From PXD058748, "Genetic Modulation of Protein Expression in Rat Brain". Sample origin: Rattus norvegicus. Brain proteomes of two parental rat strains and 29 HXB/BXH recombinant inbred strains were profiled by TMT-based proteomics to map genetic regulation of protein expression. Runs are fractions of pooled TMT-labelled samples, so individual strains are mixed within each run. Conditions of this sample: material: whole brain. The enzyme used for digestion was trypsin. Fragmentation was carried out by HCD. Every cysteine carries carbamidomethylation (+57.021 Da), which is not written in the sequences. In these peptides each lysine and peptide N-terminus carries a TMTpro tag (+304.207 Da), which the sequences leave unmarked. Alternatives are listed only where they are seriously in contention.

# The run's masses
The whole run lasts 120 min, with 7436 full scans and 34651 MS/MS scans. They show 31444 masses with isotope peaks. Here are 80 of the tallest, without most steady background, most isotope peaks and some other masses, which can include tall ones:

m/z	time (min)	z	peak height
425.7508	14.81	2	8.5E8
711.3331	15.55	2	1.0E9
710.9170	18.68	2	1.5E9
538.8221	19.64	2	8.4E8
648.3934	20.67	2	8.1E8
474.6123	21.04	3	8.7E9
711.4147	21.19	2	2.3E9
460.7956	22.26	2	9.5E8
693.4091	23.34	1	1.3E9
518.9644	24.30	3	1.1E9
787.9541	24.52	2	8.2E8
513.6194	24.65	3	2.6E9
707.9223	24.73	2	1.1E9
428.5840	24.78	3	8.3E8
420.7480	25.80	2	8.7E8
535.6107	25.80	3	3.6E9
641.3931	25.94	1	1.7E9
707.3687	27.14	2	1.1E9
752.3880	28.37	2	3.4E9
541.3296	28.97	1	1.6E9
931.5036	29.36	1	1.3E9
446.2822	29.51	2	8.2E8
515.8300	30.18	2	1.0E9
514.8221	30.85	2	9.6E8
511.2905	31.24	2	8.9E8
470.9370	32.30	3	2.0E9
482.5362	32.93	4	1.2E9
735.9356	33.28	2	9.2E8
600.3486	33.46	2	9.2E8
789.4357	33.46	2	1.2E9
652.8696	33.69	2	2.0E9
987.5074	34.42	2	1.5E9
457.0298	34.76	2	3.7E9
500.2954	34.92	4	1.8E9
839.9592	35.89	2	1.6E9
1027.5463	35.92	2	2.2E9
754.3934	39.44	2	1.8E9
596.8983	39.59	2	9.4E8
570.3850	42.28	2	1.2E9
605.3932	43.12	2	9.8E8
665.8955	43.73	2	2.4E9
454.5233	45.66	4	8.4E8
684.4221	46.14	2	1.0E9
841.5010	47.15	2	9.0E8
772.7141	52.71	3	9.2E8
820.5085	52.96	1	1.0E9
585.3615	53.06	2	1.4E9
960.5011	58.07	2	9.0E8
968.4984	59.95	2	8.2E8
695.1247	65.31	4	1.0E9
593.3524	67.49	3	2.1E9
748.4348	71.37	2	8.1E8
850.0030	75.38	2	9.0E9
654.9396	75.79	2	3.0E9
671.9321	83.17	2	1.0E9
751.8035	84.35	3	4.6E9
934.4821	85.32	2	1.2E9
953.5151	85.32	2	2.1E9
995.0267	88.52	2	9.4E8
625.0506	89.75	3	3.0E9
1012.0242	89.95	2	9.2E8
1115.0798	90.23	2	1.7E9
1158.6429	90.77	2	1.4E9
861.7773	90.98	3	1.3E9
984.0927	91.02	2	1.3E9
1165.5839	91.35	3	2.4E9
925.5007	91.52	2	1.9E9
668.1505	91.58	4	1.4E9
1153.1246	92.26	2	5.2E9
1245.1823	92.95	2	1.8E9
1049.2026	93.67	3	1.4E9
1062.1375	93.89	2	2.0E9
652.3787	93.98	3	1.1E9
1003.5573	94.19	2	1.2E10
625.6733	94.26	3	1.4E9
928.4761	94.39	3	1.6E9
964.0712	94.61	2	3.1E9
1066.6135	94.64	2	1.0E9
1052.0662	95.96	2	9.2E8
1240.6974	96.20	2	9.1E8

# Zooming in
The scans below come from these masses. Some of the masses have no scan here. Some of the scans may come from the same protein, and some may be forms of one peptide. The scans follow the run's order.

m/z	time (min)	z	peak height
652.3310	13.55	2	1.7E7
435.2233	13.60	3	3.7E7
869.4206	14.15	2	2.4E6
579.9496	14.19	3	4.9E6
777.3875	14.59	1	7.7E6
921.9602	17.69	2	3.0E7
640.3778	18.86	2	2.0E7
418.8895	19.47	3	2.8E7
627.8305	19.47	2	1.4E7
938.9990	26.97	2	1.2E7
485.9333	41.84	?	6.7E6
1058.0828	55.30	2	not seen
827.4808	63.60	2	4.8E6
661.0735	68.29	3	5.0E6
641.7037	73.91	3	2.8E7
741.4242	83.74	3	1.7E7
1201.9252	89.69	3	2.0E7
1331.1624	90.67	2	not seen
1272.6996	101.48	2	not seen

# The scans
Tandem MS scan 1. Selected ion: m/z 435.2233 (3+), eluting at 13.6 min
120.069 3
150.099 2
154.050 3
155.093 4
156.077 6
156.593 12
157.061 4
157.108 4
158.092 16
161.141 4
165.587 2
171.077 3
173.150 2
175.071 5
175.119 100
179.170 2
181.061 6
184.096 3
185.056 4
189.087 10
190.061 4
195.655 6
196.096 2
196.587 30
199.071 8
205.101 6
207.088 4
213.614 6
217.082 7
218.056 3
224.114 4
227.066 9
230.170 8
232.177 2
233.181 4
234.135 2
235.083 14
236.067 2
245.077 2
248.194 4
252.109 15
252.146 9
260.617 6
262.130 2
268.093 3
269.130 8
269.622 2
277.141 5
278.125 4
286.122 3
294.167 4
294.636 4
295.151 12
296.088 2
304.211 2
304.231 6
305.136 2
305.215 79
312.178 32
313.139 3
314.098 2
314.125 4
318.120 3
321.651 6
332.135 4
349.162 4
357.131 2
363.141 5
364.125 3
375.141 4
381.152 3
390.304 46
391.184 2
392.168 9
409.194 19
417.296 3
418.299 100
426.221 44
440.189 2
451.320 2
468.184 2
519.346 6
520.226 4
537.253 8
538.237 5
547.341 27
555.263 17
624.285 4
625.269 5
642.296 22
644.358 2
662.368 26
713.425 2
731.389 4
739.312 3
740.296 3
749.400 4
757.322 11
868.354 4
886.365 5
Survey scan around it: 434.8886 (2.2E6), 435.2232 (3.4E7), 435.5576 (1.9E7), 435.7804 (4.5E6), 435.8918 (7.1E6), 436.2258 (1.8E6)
Proposed peptide: LEDSENHR
Estimated probability: 99%
Protein: Rho guanine nucleotide exchange factor 7 (Arhgef7, O55043)
Ion assignments: 156.593 = y2^2 | 157.108 = y1-H2O | 158.092 = y1-NH3 | 175.119 = y1 | 189.087 = int SE-CO | 199.071 = int SE-H2O | 205.101 = y3-NH3^2 | 213.614 = y3^2 | 217.082 = int SE | 224.114 = int NH-CO | 227.066 = int ED-H2O | 245.077 = int ED | 252.109 = int NH | 269.130 = y4-H2O^2 | 269.622 = y4-NH3^2 | 294.167 = y2-H2O | 295.151 = y2-NH3 | 305.215 = intact tag | 312.178 = y2 | 313.139 = y5-NH3^2 | 321.651 = y5^2 | 363.141 = int ENH-H2O | 381.152 = int ENH | 390.304 = a1 | 409.194 = y3-NH3 | 418.299 = b1 | 426.221 = y3 | 468.184 = int SENH | 519.346 = a2 | 537.253 = y4-H2O | 538.237 = y4-NH3 | 547.341 = b2 | 555.263 = y4 | 624.285 = y5-H2O | 625.269 = y5-NH3 | 642.296 = y5 | 644.358 = b3-H2O | 662.368 = b3 | 731.389 = b4-H2O | 739.312 = y6-H2O | 740.296 = y6-NH3 | 749.400 = b4 | 757.322 = y6 | 868.354 = y7-H2O | 886.365 = y7

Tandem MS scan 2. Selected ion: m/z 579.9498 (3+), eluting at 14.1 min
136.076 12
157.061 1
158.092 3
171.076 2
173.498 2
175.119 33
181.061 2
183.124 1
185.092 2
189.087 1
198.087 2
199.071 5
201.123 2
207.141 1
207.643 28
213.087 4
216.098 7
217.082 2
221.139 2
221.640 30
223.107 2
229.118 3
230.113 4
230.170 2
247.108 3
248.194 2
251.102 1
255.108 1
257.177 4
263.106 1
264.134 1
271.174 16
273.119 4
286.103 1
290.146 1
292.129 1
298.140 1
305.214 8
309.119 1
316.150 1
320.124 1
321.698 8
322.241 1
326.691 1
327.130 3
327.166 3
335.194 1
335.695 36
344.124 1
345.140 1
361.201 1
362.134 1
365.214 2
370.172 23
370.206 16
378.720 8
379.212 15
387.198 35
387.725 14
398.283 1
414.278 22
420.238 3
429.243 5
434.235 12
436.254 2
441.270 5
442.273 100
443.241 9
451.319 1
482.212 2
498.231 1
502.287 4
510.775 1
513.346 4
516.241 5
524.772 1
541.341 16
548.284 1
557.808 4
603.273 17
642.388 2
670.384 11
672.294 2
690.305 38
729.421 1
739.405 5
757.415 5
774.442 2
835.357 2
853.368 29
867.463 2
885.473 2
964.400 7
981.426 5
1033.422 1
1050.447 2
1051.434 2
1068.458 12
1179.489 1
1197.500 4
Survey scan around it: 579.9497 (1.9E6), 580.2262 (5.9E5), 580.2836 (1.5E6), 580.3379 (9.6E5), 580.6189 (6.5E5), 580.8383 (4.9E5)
Proposed peptide: HVESQYSSEPDR
Estimated probability: 99%
Protein: a variant or close relative of Regulating synaptic membrane exocytosis protein 1 (Rims1, Q9JIR4)
Ion assignments: 136.076 = Y immonium | 158.092 = y1-NH3 | 175.119 = y1 | 185.092 = int PD-CO | 189.087 = int ES-CO | 198.087 = int SQ-H2O | 199.071 = int ES-H2O | 201.123 = int VE-CO | 213.087 = int PD | 216.098 = int SQ | 217.082 = int ES | 221.640 = b1^2 | 223.107 = int YS-CO | 229.118 = int VE | 251.102 = int YS | 264.134 = int QY-CO | 271.174 = b2^2 | 273.119 = y2-NH3 | 290.146 = y2 | 292.129 = int QY | 298.140 = int VES-H2O | 305.214 = intact tag | 316.150 = int VES | 326.691 = b3-H2O^2 | 327.130 = int ESQ-H2O | 335.695 = b3^2 | 345.140 = int ESQ | 370.172 = y3-NH3 | 370.206 = b4-H2O^2 | 379.212 = b4^2 | 387.198 = y3 | 414.278 = a1 | 434.235 = b5-H2O^2 | 442.273 = b1 | 443.241 = b5^2 | 482.212 = y8-H2O^2 | 498.231 = y4-H2O | 513.346 = a2 | 516.241 = y4 | 524.772 = b6^2 | 541.341 = b2 | 603.273 = y5 | 642.388 = a3 | 670.384 = b3 | 672.294 = y6-H2O | 690.305 = y6 | 729.421 = a4 | 739.405 = b4-H2O | 757.415 = b4 | 835.357 = y7-H2O | 853.368 = y7 | 867.463 = b5-H2O | 885.473 = b5 | 964.400 = y8-NH3 | 981.426 = y8 | 1050.447 = y9-H2O | 1051.434 = y9-NH3 | 1068.458 = y9 | 1179.489 = y10-H2O | 1197.500 = y10

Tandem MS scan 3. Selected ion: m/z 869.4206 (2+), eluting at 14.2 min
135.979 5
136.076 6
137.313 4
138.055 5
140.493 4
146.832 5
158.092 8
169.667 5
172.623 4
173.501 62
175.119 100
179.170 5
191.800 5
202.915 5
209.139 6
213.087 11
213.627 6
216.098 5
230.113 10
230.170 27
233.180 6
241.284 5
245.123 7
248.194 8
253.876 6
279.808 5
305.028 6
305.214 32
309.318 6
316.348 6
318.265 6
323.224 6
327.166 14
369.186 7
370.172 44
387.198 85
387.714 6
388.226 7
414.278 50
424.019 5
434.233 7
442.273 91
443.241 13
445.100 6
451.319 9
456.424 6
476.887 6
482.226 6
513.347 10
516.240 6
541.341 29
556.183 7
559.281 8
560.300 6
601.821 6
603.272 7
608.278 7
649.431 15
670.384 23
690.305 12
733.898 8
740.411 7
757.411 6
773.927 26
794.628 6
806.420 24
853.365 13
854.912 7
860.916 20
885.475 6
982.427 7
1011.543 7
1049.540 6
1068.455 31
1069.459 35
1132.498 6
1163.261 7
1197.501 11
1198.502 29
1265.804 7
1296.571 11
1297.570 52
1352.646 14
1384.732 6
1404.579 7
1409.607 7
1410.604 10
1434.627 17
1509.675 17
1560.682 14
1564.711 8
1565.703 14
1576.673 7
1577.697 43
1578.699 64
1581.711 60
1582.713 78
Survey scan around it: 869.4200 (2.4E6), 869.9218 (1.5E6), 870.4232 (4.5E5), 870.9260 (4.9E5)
Same neutral mass as scan 2, in a different charge state and at about the same time. Shared peaks include scan 2's y1, y3, y4, y5, y6, y7, y9 and y10.
Proposed peptide: HVESQYSSEPDR
Estimated probability: 99%
Protein: a variant or close relative of Regulating synaptic membrane exocytosis protein 1 (Rims1, Q9JIR4)
Ion assignments: 136.076 = Y immonium | 158.092 = y1-NH3 | 175.119 = y1 | 305.214 = intact tag | 369.186 = y3-H2O | 370.172 = y3-NH3 | 387.198 = y3 | 414.278 = a1 | 442.273 = b1 | 513.347 = a2 | 516.240 = y4 | 541.341 = b2 | 559.281 = b7-H2O^2 | 603.272 = y5 | 670.384 = b3 | 690.305 = y6 | 757.411 = b4 | 853.365 = y7 | 885.475 = b5 | 1068.455 = y9 | 1069.459 = y9 isotope | 1197.501 = y10 | 1296.571 = y11

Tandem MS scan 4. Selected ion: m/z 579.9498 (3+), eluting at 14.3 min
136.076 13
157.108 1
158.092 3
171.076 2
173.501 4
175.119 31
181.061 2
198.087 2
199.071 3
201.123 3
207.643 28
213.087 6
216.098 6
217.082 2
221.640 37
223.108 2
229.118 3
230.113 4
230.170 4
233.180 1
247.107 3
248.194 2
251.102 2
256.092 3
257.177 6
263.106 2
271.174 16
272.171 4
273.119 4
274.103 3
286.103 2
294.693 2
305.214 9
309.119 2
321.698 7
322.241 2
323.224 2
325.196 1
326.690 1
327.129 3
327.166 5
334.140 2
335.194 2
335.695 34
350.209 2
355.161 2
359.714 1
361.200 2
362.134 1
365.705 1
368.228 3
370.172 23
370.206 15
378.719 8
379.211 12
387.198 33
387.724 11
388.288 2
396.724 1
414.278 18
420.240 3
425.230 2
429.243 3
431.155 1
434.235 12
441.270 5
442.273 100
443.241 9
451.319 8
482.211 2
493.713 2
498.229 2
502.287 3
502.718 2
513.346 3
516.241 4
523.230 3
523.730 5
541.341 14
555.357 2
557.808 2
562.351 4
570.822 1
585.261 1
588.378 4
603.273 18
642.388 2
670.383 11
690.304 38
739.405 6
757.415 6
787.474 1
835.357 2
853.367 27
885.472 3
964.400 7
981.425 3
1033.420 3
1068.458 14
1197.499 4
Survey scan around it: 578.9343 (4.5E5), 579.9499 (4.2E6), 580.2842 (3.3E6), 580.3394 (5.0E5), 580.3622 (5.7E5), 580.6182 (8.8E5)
The same precursor as scan 2 and at about the same time. The peaks in common include that scan's y3, y4, y5, y6, y7, y8, y9 and y10.
Proposed peptide: HVESQYSSEPDR
Estimated probability: 99%
Protein: a variant or close relative of Regulating synaptic membrane exocytosis protein 1 (Rims1, Q9JIR4)
Ion assignments: 136.076 = Y immonium | 157.108 = y1-H2O | 158.092 = y1-NH3 | 175.119 = y1 | 198.087 = int SQ-H2O | 199.071 = int ES-H2O | 201.123 = int VE-CO | 213.087 = int PD | 216.098 = int SQ | 217.082 = int ES | 221.640 = b1^2 | 223.108 = int YS-CO | 229.118 = int VE | 251.102 = int YS | 271.174 = b2^2 | 273.119 = y2-NH3 | 305.214 = intact tag | 326.690 = b3-H2O^2 | 335.695 = b3^2 | 370.172 = y3-NH3 | 370.206 = b4-H2O^2 | 379.211 = b4^2 | 387.198 = y3 | 414.278 = a1 | 434.235 = b5-H2O^2 | 442.273 = b1 | 443.241 = b5^2 | 482.211 = y8-H2O^2 | 498.229 = y4-H2O | 513.346 = a2 | 516.241 = y4 | 541.341 = b2 | 585.261 = y5-H2O | 603.273 = y5 | 642.388 = a3 | 670.383 = b3 | 690.304 = y6 | 739.405 = b4-H2O | 757.415 = b4 | 835.357 = y7-H2O | 853.367 = y7 | 885.472 = b5 | 964.400 = y8-NH3 | 981.425 = y8 | 1068.458 = y9 | 1197.499 = y10

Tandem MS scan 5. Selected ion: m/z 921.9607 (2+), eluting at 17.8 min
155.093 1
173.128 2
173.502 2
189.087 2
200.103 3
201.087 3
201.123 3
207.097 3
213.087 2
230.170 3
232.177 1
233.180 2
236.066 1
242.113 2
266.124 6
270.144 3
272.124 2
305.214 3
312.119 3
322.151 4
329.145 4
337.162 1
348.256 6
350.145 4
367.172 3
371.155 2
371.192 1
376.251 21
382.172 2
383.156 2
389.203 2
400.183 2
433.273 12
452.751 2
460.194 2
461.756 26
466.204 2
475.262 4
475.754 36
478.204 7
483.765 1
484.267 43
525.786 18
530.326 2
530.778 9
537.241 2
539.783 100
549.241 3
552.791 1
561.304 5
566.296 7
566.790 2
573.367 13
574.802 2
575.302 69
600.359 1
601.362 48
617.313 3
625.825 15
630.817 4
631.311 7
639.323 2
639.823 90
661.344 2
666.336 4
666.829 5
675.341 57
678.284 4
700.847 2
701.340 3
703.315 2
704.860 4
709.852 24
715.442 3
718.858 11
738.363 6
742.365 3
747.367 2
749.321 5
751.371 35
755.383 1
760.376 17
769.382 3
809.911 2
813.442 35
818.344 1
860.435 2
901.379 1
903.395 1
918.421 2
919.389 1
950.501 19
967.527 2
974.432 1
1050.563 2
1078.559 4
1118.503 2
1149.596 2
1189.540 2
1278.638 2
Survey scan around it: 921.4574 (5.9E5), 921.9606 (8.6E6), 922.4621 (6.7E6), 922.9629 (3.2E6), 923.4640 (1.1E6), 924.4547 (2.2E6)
Proposed peptide: AGPAPDHQAEASTVTS
Estimated probability: 99%
Protein: Kininogen 1 (Kng2, Q5PQU1)
Ion assignments: 173.128 = int TV-CO | 189.087 = y2-H2O | 200.103 = int QA | 201.087 = int AE | 201.123 = int TV | 207.097 = y2 | 213.087 = int PD | 266.124 = int HQ | 272.124 = int AEA | 305.214 = intact tag | 329.145 = int QAE | 337.162 = int HQA | 348.256 = a1 | 350.145 = int PDH | 376.251 = b1 | 389.203 = y4-H2O | 400.183 = int QAEA | 433.273 = b2 | 466.204 = int HQAE | 478.204 = int PDHQ | 530.326 = b3 | 530.778 = b8-H2O^2 | 539.783 = b8^2 | 549.241 = int PDHQA | 566.296 = b9-H2O^2 | 566.790 = b9-NH3^2 | 573.367 = a4 | 575.302 = b9^2 | 601.362 = b4 | 630.817 = b10-H2O^2 | 631.311 = b10-NH3^2 | 639.823 = b10^2 | 666.336 = b11-H2O^2 | 666.829 = b11-NH3^2 | 675.341 = b11^2 | 678.284 = int PDHQAE | 709.852 = b12-H2O^2 | 718.858 = b12^2 | 760.376 = b13-H2O^2 | 769.382 = b13^2 | 809.911 = b14-H2O^2 | 813.442 = b6 | 860.435 = b15-H2O^2 | 950.501 = b7 | 1050.563 = a8 | 1078.559 = b8 | 1149.596 = b9 | 1278.638 = b10

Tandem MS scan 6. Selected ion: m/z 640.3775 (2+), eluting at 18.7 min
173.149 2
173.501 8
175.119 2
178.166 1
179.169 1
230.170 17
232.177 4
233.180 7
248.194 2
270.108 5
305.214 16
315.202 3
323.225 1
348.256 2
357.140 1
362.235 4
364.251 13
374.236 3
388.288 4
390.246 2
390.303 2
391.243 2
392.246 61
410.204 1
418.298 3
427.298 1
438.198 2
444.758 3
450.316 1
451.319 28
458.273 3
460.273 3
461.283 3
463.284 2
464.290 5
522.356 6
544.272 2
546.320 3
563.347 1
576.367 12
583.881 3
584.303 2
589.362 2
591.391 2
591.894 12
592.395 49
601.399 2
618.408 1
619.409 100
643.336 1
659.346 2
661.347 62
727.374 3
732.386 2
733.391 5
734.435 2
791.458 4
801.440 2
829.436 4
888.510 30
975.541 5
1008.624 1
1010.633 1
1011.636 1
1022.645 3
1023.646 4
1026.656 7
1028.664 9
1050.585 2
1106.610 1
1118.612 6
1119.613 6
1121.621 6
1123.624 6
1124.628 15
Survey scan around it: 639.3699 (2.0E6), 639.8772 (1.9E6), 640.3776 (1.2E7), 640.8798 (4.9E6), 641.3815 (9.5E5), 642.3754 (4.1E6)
Proposed peptide: SPGDPAK
Estimated probability: 99%
Protein: Tubulin polymerization-promoting protein (Tppp, D3ZQL7)
Ion assignments: 270.108 = int PGD | 305.214 = intact tag | 364.251 = a1 | 392.246 = b1 | 438.198 = int PGDPA | 444.758 = y6^2 | 451.319 = y1 | 522.356 = y2 | 546.320 = b3 | 601.399 = y3-H2O | 619.409 = y3 | 643.336 = b4-H2O | 661.347 = b4 | 734.435 = y4 | 791.458 = y5 | 801.440 = a6 | 829.436 = b6 | 888.510 = y6

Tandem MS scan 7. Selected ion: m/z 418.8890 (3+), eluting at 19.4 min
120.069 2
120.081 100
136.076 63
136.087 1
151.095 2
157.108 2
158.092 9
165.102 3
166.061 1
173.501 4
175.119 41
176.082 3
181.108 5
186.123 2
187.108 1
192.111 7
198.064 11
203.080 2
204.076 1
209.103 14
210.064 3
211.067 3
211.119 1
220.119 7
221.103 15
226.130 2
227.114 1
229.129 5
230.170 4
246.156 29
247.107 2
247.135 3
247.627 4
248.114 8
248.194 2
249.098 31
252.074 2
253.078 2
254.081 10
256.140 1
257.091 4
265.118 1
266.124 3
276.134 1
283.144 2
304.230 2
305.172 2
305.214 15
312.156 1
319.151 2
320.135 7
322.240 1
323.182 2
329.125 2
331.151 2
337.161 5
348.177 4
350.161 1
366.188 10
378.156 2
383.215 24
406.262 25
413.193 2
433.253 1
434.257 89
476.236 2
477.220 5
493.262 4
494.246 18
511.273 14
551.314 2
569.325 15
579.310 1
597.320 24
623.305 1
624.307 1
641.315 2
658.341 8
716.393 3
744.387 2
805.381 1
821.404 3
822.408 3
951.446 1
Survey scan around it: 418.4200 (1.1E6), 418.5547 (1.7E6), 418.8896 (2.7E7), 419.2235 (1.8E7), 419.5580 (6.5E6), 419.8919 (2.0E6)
Proposed peptide: EYFQHAR
Estimated probability: 99%
Protein: Phytanoyl-CoA hydroxylase-interacting protein (Phyhip, Q568Z9)
Ion assignments: 120.081 = F immonium | 136.076 = Y immonium | 157.108 = y1-H2O | 158.092 = y1-NH3 | 175.119 = y1 | 181.108 = int HA-CO | 192.111 = y3^2 | 209.103 = int HA | 220.119 = y5^3 | 229.129 = y2-NH3 | 246.156 = y2 | 247.627 = y4-NH3^2 | 256.140 = y4^2 | 266.124 = int QH | 276.134 = int FQ | 305.214 = intact tag | 337.161 = int QHA | 366.188 = y3-NH3 | 383.215 = y3 | 406.262 = a1 | 413.193 = int FQH | 434.257 = b1 | 493.262 = y4-H2O | 494.246 = y4-NH3 | 511.273 = y4 | 569.325 = a2 | 579.310 = b2-H2O | 597.320 = b2 | 641.315 = y5-NH3 | 658.341 = y5 | 716.393 = a3 | 744.387 = b3 | 821.404 = y6

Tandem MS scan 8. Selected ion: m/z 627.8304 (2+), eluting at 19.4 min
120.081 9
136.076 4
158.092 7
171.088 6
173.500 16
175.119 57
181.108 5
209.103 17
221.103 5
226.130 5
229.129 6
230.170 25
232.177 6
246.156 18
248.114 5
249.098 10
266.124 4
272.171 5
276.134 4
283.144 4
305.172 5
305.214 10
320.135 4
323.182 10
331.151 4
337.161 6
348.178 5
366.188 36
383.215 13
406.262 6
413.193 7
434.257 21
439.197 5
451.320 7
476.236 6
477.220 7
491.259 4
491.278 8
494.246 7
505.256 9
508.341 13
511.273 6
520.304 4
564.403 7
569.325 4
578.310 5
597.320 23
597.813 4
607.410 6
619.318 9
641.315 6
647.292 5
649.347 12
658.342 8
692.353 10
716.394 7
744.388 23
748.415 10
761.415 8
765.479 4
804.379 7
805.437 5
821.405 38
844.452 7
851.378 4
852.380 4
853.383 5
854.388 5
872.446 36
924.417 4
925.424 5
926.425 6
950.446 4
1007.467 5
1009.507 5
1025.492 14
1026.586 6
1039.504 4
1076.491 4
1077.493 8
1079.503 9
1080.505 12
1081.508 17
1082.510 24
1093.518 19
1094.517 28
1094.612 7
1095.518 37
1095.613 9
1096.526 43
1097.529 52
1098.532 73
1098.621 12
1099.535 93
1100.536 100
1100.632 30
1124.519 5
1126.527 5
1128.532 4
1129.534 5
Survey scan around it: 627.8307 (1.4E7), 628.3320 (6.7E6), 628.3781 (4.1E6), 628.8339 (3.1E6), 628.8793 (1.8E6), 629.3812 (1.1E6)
The same neutral mass as scan 7, at another charge and at about the same time. Shared peaks include that scan's b2, b3, y1, y2, y3, y4, y5 and y6.
Proposed peptide: EYFQHAR
Estimated probability: 99%
Protein: Phytanoyl-CoA hydroxylase-interacting protein (Phyhip, Q568Z9)
Ion assignments: 120.081 = F immonium | 136.076 = Y immonium | 158.092 = y1-NH3 | 175.119 = y1 | 229.129 = y2-NH3 | 246.156 = y2 | 305.214 = intact tag | 337.161 = int QHA | 366.188 = y3-NH3 | 383.215 = y3 | 406.262 = a1 | 413.193 = int FQH | 434.257 = b1 | 439.197 = int YFQ | 494.246 = y4-NH3 | 505.256 = b5^2 | 511.273 = y4 | 569.325 = a2 | 597.320 = b2 | 619.318 = precursor-NH3^2 | 641.315 = y5-NH3 | 658.342 = y5 | 716.394 = a3 | 744.388 = b3 | 804.379 = y6-NH3 | 821.405 = y6 | 844.452 = a4 | 872.446 = b4 | 1009.507 = b5

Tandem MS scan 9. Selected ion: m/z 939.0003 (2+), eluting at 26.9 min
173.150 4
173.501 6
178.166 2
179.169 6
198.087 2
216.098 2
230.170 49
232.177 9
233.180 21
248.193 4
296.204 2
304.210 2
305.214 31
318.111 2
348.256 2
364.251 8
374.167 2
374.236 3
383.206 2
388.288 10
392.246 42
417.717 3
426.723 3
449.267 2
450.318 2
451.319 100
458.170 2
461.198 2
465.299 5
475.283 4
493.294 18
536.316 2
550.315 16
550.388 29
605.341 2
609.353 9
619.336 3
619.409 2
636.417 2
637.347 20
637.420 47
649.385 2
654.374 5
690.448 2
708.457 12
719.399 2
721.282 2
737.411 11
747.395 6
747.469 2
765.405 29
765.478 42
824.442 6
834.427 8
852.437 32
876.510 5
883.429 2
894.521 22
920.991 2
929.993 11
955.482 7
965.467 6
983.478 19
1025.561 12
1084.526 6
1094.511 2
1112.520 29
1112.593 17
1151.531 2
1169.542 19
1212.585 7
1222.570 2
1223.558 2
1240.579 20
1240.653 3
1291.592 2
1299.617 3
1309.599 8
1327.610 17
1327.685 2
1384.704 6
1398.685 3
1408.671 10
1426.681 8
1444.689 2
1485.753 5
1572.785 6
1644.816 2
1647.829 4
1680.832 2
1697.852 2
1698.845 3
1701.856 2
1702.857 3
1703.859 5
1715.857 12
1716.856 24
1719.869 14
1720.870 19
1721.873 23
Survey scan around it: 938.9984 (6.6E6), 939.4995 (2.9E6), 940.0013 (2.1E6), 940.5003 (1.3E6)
Proposed peptide: STGSQSMEGASVK
Estimated probability: 99%
Protein: WASH complex subunit 2C (Washc2c, A0ABK0M8B0)
Ion assignments: 198.087 = int SQ-H2O | 216.098 = int SQ | 305.214 = intact tag | 318.111 = int MEG | 364.251 = a1 | 374.167 = int TGSQ | 392.246 = b1 | 451.319 = y1 | 465.299 = a2 | 475.283 = b2-H2O | 493.294 = b2 | 550.315 = b3 | 550.388 = y2 | 609.353 = a4 | 619.336 = b4-H2O | 619.409 = y3-H2O | 637.347 = b4 | 637.420 = y3 | 690.448 = y4-H2O | 708.457 = y4 | 737.411 = a5 | 747.395 = b5-H2O | 747.469 = y5-H2O | 765.405 = b5 | 765.478 = y5 | 824.442 = a6 | 834.427 = b6-H2O | 852.437 = b6 | 876.510 = y6-H2O | 894.521 = y6 | 929.993 = precursor-H2O^2 | 955.482 = a7 | 965.467 = b7-H2O | 983.478 = b7 | 1025.561 = y7 | 1084.526 = a8 | 1094.511 = b8-H2O | 1112.520 = b8 | 1112.593 = y8 | 1151.531 = b9-H2O | 1169.542 = b9 | 1212.585 = a10 | 1222.570 = b10-H2O | 1223.558 = b10-NH3 | 1240.579 = b10 | 1240.653 = y9 | 1299.617 = a11 | 1309.599 = b11-H2O | 1327.610 = b11 | 1327.685 = y10 | 1384.704 = y11 | 1398.685 = a12 | 1408.671 = b12-H2O | 1426.681 = b12 | 1485.753 = y12

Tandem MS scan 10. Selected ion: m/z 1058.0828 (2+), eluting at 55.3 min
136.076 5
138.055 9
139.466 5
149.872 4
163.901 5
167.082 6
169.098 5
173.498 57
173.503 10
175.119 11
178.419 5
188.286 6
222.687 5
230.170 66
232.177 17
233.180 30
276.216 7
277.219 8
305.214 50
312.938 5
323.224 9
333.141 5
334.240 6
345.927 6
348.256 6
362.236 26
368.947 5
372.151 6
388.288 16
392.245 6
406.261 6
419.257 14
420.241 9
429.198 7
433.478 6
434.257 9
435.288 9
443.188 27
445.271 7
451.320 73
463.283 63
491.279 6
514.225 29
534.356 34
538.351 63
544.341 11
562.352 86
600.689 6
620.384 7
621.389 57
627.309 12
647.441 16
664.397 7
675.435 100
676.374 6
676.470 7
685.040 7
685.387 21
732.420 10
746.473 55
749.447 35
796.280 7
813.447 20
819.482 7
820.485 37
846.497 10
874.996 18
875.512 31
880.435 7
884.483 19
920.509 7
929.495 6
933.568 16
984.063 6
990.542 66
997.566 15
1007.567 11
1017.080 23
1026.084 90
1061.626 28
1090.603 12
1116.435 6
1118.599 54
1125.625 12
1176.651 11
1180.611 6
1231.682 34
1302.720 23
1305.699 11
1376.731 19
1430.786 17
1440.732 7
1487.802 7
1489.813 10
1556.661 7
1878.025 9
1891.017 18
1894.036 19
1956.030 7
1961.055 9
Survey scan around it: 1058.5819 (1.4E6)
Proposed peptide: GTVLAEDQLAQM[Oxidation]SK
Estimated probability: 99%
Protein: Vacuolar-sorting protein SNF8 (Snf8, Q5RK19)
Ion assignments: 305.214 = intact tag | 334.240 = a1 | 362.236 = b1 | 429.198 = int LAED | 435.288 = a2 | 445.271 = b2-H2O | 451.320 = y1 | 463.283 = b2 | 534.356 = a3 | 538.351 = y2 | 544.341 = b3-H2O | 562.352 = b3 | 621.389 = y3-CH4SO | 647.441 = a4 | 675.435 = b4 | 685.387 = y3 | 746.473 = b5 | 749.447 = y4-CH4SO | 813.447 = y4 | 820.485 = y5-CH4SO | 875.512 = b6 | 884.483 = y5 | 933.568 = y6-CH4SO | 990.542 = b7 | 997.566 = y6 | 1026.084 = precursor-CH4SO^2 | 1061.626 = y7-CH4SO | 1090.603 = a8 | 1118.599 = b8 | 1125.625 = y7 | 1176.651 = y8-CH4SO | 1231.682 = b9 | 1302.720 = b10 | 1305.699 = y9-CH4SO | 1376.731 = y10-CH4SO | 1430.786 = b11 | 1440.732 = y10 | 1489.813 = y11-CH4SO

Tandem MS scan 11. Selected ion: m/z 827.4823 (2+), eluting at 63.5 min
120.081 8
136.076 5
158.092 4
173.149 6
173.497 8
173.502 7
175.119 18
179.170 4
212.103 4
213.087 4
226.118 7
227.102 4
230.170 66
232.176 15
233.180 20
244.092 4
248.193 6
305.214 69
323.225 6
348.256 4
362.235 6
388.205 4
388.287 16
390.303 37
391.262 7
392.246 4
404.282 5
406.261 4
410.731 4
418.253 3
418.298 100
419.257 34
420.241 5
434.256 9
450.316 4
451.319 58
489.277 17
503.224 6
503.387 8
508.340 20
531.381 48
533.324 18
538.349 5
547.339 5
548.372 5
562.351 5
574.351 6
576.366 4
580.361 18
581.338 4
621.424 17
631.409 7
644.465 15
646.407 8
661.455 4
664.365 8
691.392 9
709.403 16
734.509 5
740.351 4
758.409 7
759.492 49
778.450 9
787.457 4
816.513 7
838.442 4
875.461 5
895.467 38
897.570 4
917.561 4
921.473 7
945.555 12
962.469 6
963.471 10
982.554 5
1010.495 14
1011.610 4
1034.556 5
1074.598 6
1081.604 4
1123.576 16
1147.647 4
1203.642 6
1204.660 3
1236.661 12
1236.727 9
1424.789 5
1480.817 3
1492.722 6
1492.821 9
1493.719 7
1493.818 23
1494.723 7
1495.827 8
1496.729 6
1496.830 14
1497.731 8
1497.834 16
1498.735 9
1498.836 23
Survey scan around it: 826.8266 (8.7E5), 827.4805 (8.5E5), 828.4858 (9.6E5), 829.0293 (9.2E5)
Proposed peptide: LILDGEEEK
Estimated probability: 99%
Protein: L-aminoadipate-semialdehyde dehydrogenase-phosphopantetheinyl transferase (Aasdhppt, B2RYJ4)
Ion assignments: 305.214 = intact tag | 390.303 = a1 | 418.298 = b1 | 451.319 = y1 | 503.387 = a2 | 531.381 = b2 | 562.351 = y2-H2O | 580.361 = y2 | 644.465 = b3 | 691.392 = y3-H2O | 709.403 = y3 | 759.492 = b4 | 816.513 = b5 | 838.442 = y4 | 895.467 = y5 | 917.561 = a6 | 945.555 = b6 | 1010.495 = y6 | 1074.598 = b7 | 1123.576 = y7 | 1203.642 = b8 | 1236.661 = y8

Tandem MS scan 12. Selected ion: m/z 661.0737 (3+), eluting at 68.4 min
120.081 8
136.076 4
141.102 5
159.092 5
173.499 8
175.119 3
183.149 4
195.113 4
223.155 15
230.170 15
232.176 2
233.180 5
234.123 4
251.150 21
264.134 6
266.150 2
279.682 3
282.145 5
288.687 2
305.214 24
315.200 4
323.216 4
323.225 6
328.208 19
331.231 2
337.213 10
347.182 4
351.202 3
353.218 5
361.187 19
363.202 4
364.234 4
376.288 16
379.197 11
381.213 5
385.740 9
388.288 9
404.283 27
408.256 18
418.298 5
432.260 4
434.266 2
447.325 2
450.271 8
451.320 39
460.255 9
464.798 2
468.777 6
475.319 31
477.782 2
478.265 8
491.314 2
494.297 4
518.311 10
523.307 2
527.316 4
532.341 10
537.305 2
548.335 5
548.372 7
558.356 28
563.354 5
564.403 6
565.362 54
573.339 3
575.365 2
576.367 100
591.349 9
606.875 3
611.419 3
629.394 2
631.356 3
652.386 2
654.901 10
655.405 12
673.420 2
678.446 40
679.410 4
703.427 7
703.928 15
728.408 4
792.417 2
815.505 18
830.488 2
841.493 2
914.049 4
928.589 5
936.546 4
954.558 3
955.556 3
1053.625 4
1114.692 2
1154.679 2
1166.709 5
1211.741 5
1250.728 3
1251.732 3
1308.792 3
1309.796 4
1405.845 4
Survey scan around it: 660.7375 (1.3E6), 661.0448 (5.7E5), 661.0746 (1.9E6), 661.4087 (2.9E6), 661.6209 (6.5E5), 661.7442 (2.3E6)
Proposed peptide: VATPPPSVLHLNK
Estimated probability: 99%
Protein: Tensin 3 (Tns3, A0A8I6A502)
Ion assignments: 195.113 = int PP | 223.155 = int LH-CO | 251.150 = int LH | 264.134 = int PPS-H2O | 282.145 = int PPS | 305.214 = intact tag | 364.234 = int LHL | 376.288 = a1 | 379.197 = int PPPS | 381.213 = int PPSV | 404.283 = b1 | 408.256 = y4^2 | 447.325 = a2 | 451.320 = y1 | 464.798 = y5^2 | 475.319 = b2 | 478.265 = int PPPSV | 494.297 = int PPSVL | 548.335 = y2-NH3 | 548.372 = a3 | 558.356 = b3-H2O | 565.362 = y2 | 576.367 = b3 | 591.349 = int PPPSVL | 631.356 = int PPSVLH | 652.386 = b10^2 | 654.901 = y9^2 | 655.405 = precursor-NH3^3 | 673.420 = b4 | 678.446 = y3 | 703.427 = y10^2 | 815.505 = y4 | 928.589 = y5 | 936.546 = b7-H2O | 954.558 = b7 | 955.556 = b7 isotope | 1053.625 = b8 | 1114.692 = y7 | 1166.709 = b9 | 1211.741 = y8 | 1308.792 = y9 | 1309.796 = y9 isotope | 1405.845 = y10

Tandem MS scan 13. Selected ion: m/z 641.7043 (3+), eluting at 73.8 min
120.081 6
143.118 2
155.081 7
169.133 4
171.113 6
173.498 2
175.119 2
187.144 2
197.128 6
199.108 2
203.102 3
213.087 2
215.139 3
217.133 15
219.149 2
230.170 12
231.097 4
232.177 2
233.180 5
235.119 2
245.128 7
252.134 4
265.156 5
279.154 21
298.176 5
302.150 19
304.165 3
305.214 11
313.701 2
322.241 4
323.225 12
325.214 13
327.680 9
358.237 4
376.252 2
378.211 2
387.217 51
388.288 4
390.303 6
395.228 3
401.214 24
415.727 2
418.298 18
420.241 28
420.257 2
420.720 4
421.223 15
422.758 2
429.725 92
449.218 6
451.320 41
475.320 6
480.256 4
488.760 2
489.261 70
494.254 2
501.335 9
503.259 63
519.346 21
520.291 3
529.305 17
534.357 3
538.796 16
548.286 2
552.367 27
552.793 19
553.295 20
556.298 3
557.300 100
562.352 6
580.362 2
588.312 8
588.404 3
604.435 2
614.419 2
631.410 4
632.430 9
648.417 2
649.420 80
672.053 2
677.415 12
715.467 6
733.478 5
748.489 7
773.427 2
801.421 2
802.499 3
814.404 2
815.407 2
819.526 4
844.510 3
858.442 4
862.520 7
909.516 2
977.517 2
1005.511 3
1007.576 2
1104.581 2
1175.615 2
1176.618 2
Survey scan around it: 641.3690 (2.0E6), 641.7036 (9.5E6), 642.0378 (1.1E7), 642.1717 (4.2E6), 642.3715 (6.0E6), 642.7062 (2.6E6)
Proposed peptide: DHPFGFVAVPTK
Estimated probability: 99%
Protein: SUMO-conjugating enzyme UBC9 (Ube2i, P63281)
Ion assignments: 120.081 = F immonium | 143.118 = int VA-CO | 169.133 = int VP-CO | 171.113 = int VA | 197.128 = int VP | 199.108 = int PT | 217.133 = int PF-CO | 235.119 = int HP | 245.128 = int PF | 279.154 = b2^2 | 298.176 = int VPT | 302.150 = int PFG | 304.165 = int GFV | 305.214 = intact tag | 325.214 = y3^2 | 327.680 = b3^2 | 401.214 = b4^2 | 420.241 = b1 | 420.720 = b5-H2O^2 | 429.725 = b5^2 | 449.218 = int PFGF | 451.320 = y1 | 494.254 = b6-H2O^2 | 503.259 = b6^2 | 529.305 = a2 | 534.357 = y2-H2O | 548.286 = int PFGFV | 552.367 = y2 | 552.793 = b7^2 | 553.295 = b7^2 isotope | 557.300 = b2 | 588.312 = b8^2 | 631.410 = y3-H2O | 649.420 = y3 | 748.489 = y4 | 773.427 = a4 | 801.421 = b4 | 802.499 = y5-NH3 | 819.526 = y5 | 858.442 = b5 | 977.517 = a6 | 1005.511 = b6 | 1104.581 = b7 | 1175.615 = b8 | 1176.618 = b8 isotope

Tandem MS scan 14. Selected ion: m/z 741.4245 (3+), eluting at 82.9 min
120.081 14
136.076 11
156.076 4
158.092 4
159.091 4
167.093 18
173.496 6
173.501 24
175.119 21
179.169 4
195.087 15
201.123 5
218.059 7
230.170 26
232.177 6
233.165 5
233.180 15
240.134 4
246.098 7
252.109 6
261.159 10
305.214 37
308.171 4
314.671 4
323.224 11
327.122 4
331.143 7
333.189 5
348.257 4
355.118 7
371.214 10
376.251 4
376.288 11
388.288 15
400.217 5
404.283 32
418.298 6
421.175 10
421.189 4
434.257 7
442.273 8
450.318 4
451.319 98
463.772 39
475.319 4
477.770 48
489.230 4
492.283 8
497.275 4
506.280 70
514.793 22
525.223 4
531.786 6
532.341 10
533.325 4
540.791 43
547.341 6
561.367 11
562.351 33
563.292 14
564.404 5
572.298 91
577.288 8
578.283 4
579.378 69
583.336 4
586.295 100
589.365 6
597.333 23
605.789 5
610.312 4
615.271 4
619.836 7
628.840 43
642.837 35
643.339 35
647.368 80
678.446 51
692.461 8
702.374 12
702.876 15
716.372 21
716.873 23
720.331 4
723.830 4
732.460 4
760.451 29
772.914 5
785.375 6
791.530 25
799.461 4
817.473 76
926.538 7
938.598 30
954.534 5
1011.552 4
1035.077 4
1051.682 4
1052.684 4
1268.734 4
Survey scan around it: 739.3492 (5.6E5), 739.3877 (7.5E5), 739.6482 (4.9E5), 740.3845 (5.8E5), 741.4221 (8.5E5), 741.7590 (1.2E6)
Proposed peptide: VQDLGHGCIFLVQK
Estimated probability: 99%
Protein: Talin 2 (Tln2, D3ZA84)
Ion assignments: 120.081 = F immonium | 167.093 = int GH-CO | 195.087 = int GH | 218.059 = int GC | 233.165 = int IF-CO | 252.109 = int GHG | 261.159 = int IF | 305.214 = intact tag | 308.171 = int LGH | 331.143 = int GCI | 355.118 = int HGC | 376.288 = a1 | 404.283 = b1 | 421.189 = int CIF | 451.319 = y1 | 477.770 = b6^2 | 497.275 = b7-H2O^2 | 506.280 = b7^2 | 532.341 = b2 | 561.367 = y2-H2O | 562.351 = y2-NH3 | 577.288 = b8-H2O^2 | 579.378 = y2 | 586.295 = b8^2 | 642.837 = b9^2 | 643.339 = b9^2 isotope | 647.368 = b3 | 678.446 = y3 | 716.372 = b10^2 | 716.873 = b10^2 isotope | 732.460 = a4 | 760.451 = b4 | 772.914 = b11^2 | 791.530 = y4 | 799.461 = b5-H2O | 817.473 = b5 | 926.538 = a6 | 938.598 = y5 | 954.534 = b6 | 1011.552 = b7 | 1051.682 = y6 | 1052.684 = y6 isotope | 1268.734 = y8

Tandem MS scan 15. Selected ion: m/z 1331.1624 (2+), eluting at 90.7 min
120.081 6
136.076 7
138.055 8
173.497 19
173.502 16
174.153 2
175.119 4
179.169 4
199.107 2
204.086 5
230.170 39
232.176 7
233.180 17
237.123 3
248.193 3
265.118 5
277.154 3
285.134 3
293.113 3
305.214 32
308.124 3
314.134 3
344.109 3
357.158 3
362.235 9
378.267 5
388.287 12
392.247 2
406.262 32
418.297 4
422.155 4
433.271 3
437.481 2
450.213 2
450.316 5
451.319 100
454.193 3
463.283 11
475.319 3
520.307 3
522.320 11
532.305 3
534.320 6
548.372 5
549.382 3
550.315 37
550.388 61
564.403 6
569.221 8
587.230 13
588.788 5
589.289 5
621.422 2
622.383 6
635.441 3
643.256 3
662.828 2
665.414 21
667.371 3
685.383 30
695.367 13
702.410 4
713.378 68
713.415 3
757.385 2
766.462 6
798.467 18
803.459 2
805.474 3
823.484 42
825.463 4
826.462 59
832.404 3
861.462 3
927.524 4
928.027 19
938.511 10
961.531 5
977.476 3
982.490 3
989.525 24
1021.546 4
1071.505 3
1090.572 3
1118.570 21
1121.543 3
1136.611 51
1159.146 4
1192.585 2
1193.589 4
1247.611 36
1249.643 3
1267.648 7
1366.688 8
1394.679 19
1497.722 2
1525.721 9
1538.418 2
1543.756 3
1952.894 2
Proposed peptide: TGSYIYEEFMPTDGTDVK
Estimated probability: 99%
Protein: Inositol hexakisphosphate and diphosphoinositol-pentakisphosphate kinase 1 (Ppip5k1, P0C644)
Ion assignments: 120.081 = F immonium | 136.076 = Y immonium | 199.107 = int PT | 265.118 = int YE-CO | 277.154 = int YI | 293.113 = int YE | 305.214 = intact tag | 308.124 = int GSY | 314.134 = int PTD | 378.267 = a1 | 406.262 = b1 | 422.155 = int YEE | 451.319 = y1 | 463.283 = b2 | 522.320 = a3 | 532.305 = b3-H2O | 550.315 = b3 | 550.388 = y2 | 569.221 = int YEEF | 587.230 = int PTDGTD | 665.414 = y3 | 685.383 = a4 | 695.367 = b4-H2O | 713.378 = b4 | 766.462 = y4 | 798.467 = a5 | 805.474 = y5-H2O | 823.484 = y5 | 826.462 = b5 | 938.511 = y6 | 961.531 = a6 | 989.525 = b6 | 1021.546 = y7-H2O | 1090.572 = a7 | 1118.570 = b7 | 1136.611 = y8 | 1247.611 = b8 | 1249.643 = y9-H2O | 1267.648 = y9 | 1366.688 = a9 | 1394.679 = b9 | 1497.722 = a10 | 1525.721 = b10 | 1543.756 = y11

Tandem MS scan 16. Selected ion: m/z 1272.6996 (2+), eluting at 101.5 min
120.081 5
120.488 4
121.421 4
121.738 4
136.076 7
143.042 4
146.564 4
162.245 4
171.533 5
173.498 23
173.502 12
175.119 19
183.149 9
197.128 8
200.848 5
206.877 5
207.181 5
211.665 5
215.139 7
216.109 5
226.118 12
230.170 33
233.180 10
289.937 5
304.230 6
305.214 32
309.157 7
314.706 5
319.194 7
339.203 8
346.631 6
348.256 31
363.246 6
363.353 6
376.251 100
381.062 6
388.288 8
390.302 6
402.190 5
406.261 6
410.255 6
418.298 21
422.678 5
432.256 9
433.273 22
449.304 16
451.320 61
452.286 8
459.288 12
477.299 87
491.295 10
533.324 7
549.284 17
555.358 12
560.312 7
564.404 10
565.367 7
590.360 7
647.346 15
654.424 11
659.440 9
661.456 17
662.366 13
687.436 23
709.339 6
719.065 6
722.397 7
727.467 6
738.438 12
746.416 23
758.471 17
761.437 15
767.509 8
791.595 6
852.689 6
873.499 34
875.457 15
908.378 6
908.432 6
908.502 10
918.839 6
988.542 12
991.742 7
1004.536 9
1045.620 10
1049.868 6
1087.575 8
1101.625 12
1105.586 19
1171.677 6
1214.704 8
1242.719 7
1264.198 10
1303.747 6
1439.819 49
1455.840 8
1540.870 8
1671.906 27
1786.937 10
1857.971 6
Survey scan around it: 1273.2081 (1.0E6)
Proposed peptide: ATPLADMTPQLLLEVSQGLSR
Estimated probability: 99%
Protein: Talin rod domain-containing protein 1 (Tlnrd1, F7FGC8)
Ion assignments: 175.119 = y1 | 226.118 = int PQ | 305.214 = intact tag | 339.203 = int PQL | 348.256 = a1 | 376.251 = b1 | 432.256 = y4 | 449.304 = a2 | 452.286 = int PQLL | 459.288 = b2-H2O | 477.299 = b2 | 560.312 = y5 | 565.367 = int PQLLL | 647.346 = y6 | 659.440 = a4 | 687.436 = b4 | 746.416 = y7 | 758.471 = b5 | 873.499 = b6 | 875.457 = y8 | 988.542 = y9 | 1004.536 = b7 | 1087.575 = b8-H2O | 1101.625 = y10 | 1105.586 = b8 | 1214.704 = y11 | 1264.198 = precursor-NH3^2 | 1439.819 = y13 | 1540.870 = y14 | 1671.906 = y15 | 1786.937 = y16 | 1857.971 = y17

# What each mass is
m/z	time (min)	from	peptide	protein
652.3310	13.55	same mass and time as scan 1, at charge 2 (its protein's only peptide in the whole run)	LEDSENHR	Arhgef7 (rests on one peptide)
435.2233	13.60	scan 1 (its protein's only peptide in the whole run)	LEDSENHR	Arhgef7 (rests on one peptide)
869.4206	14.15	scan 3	HVESQYSSEPDR	a variant or close relative of Rims1
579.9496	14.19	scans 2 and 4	HVESQYSSEPDR	a variant or close relative of Rims1
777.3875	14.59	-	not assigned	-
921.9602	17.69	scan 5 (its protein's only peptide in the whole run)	AGPAPDHQAEASTVTS	Kng2 (rests on one peptide)
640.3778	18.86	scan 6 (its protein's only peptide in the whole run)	SPGDPAK	Tppp (rests on one peptide)
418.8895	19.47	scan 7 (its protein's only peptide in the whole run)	EYFQHAR	Phyhip (rests on one peptide)
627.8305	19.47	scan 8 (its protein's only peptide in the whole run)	EYFQHAR	Phyhip (rests on one peptide)
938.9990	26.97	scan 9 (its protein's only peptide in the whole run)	STGSQSMEGASVK	Washc2c (rests on one peptide)
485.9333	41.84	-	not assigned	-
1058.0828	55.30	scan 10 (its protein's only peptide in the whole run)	GTVLAEDQLAQM[Oxidation]SK	Snf8 (rests on one peptide)
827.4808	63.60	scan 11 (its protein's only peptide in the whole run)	LILDGEEEK	Aasdhppt (rests on one peptide)
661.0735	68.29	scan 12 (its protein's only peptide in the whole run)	VATPPPSVLHLNK	Tns3 (rests on one peptide)
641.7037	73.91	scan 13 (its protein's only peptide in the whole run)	DHPFGFVAVPTK	Ube2i (rests on one peptide)
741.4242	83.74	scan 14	VQDLGHGCIFLVQK	Tln2
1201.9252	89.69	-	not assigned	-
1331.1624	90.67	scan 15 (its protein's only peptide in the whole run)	TGSYIYEEFMPTDGTDVK	Ppip5k1 (rests on one peptide)
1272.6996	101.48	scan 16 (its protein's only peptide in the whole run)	ATPLADMTPQLLLEVSQGLSR	Tlnrd1 (rests on one peptide)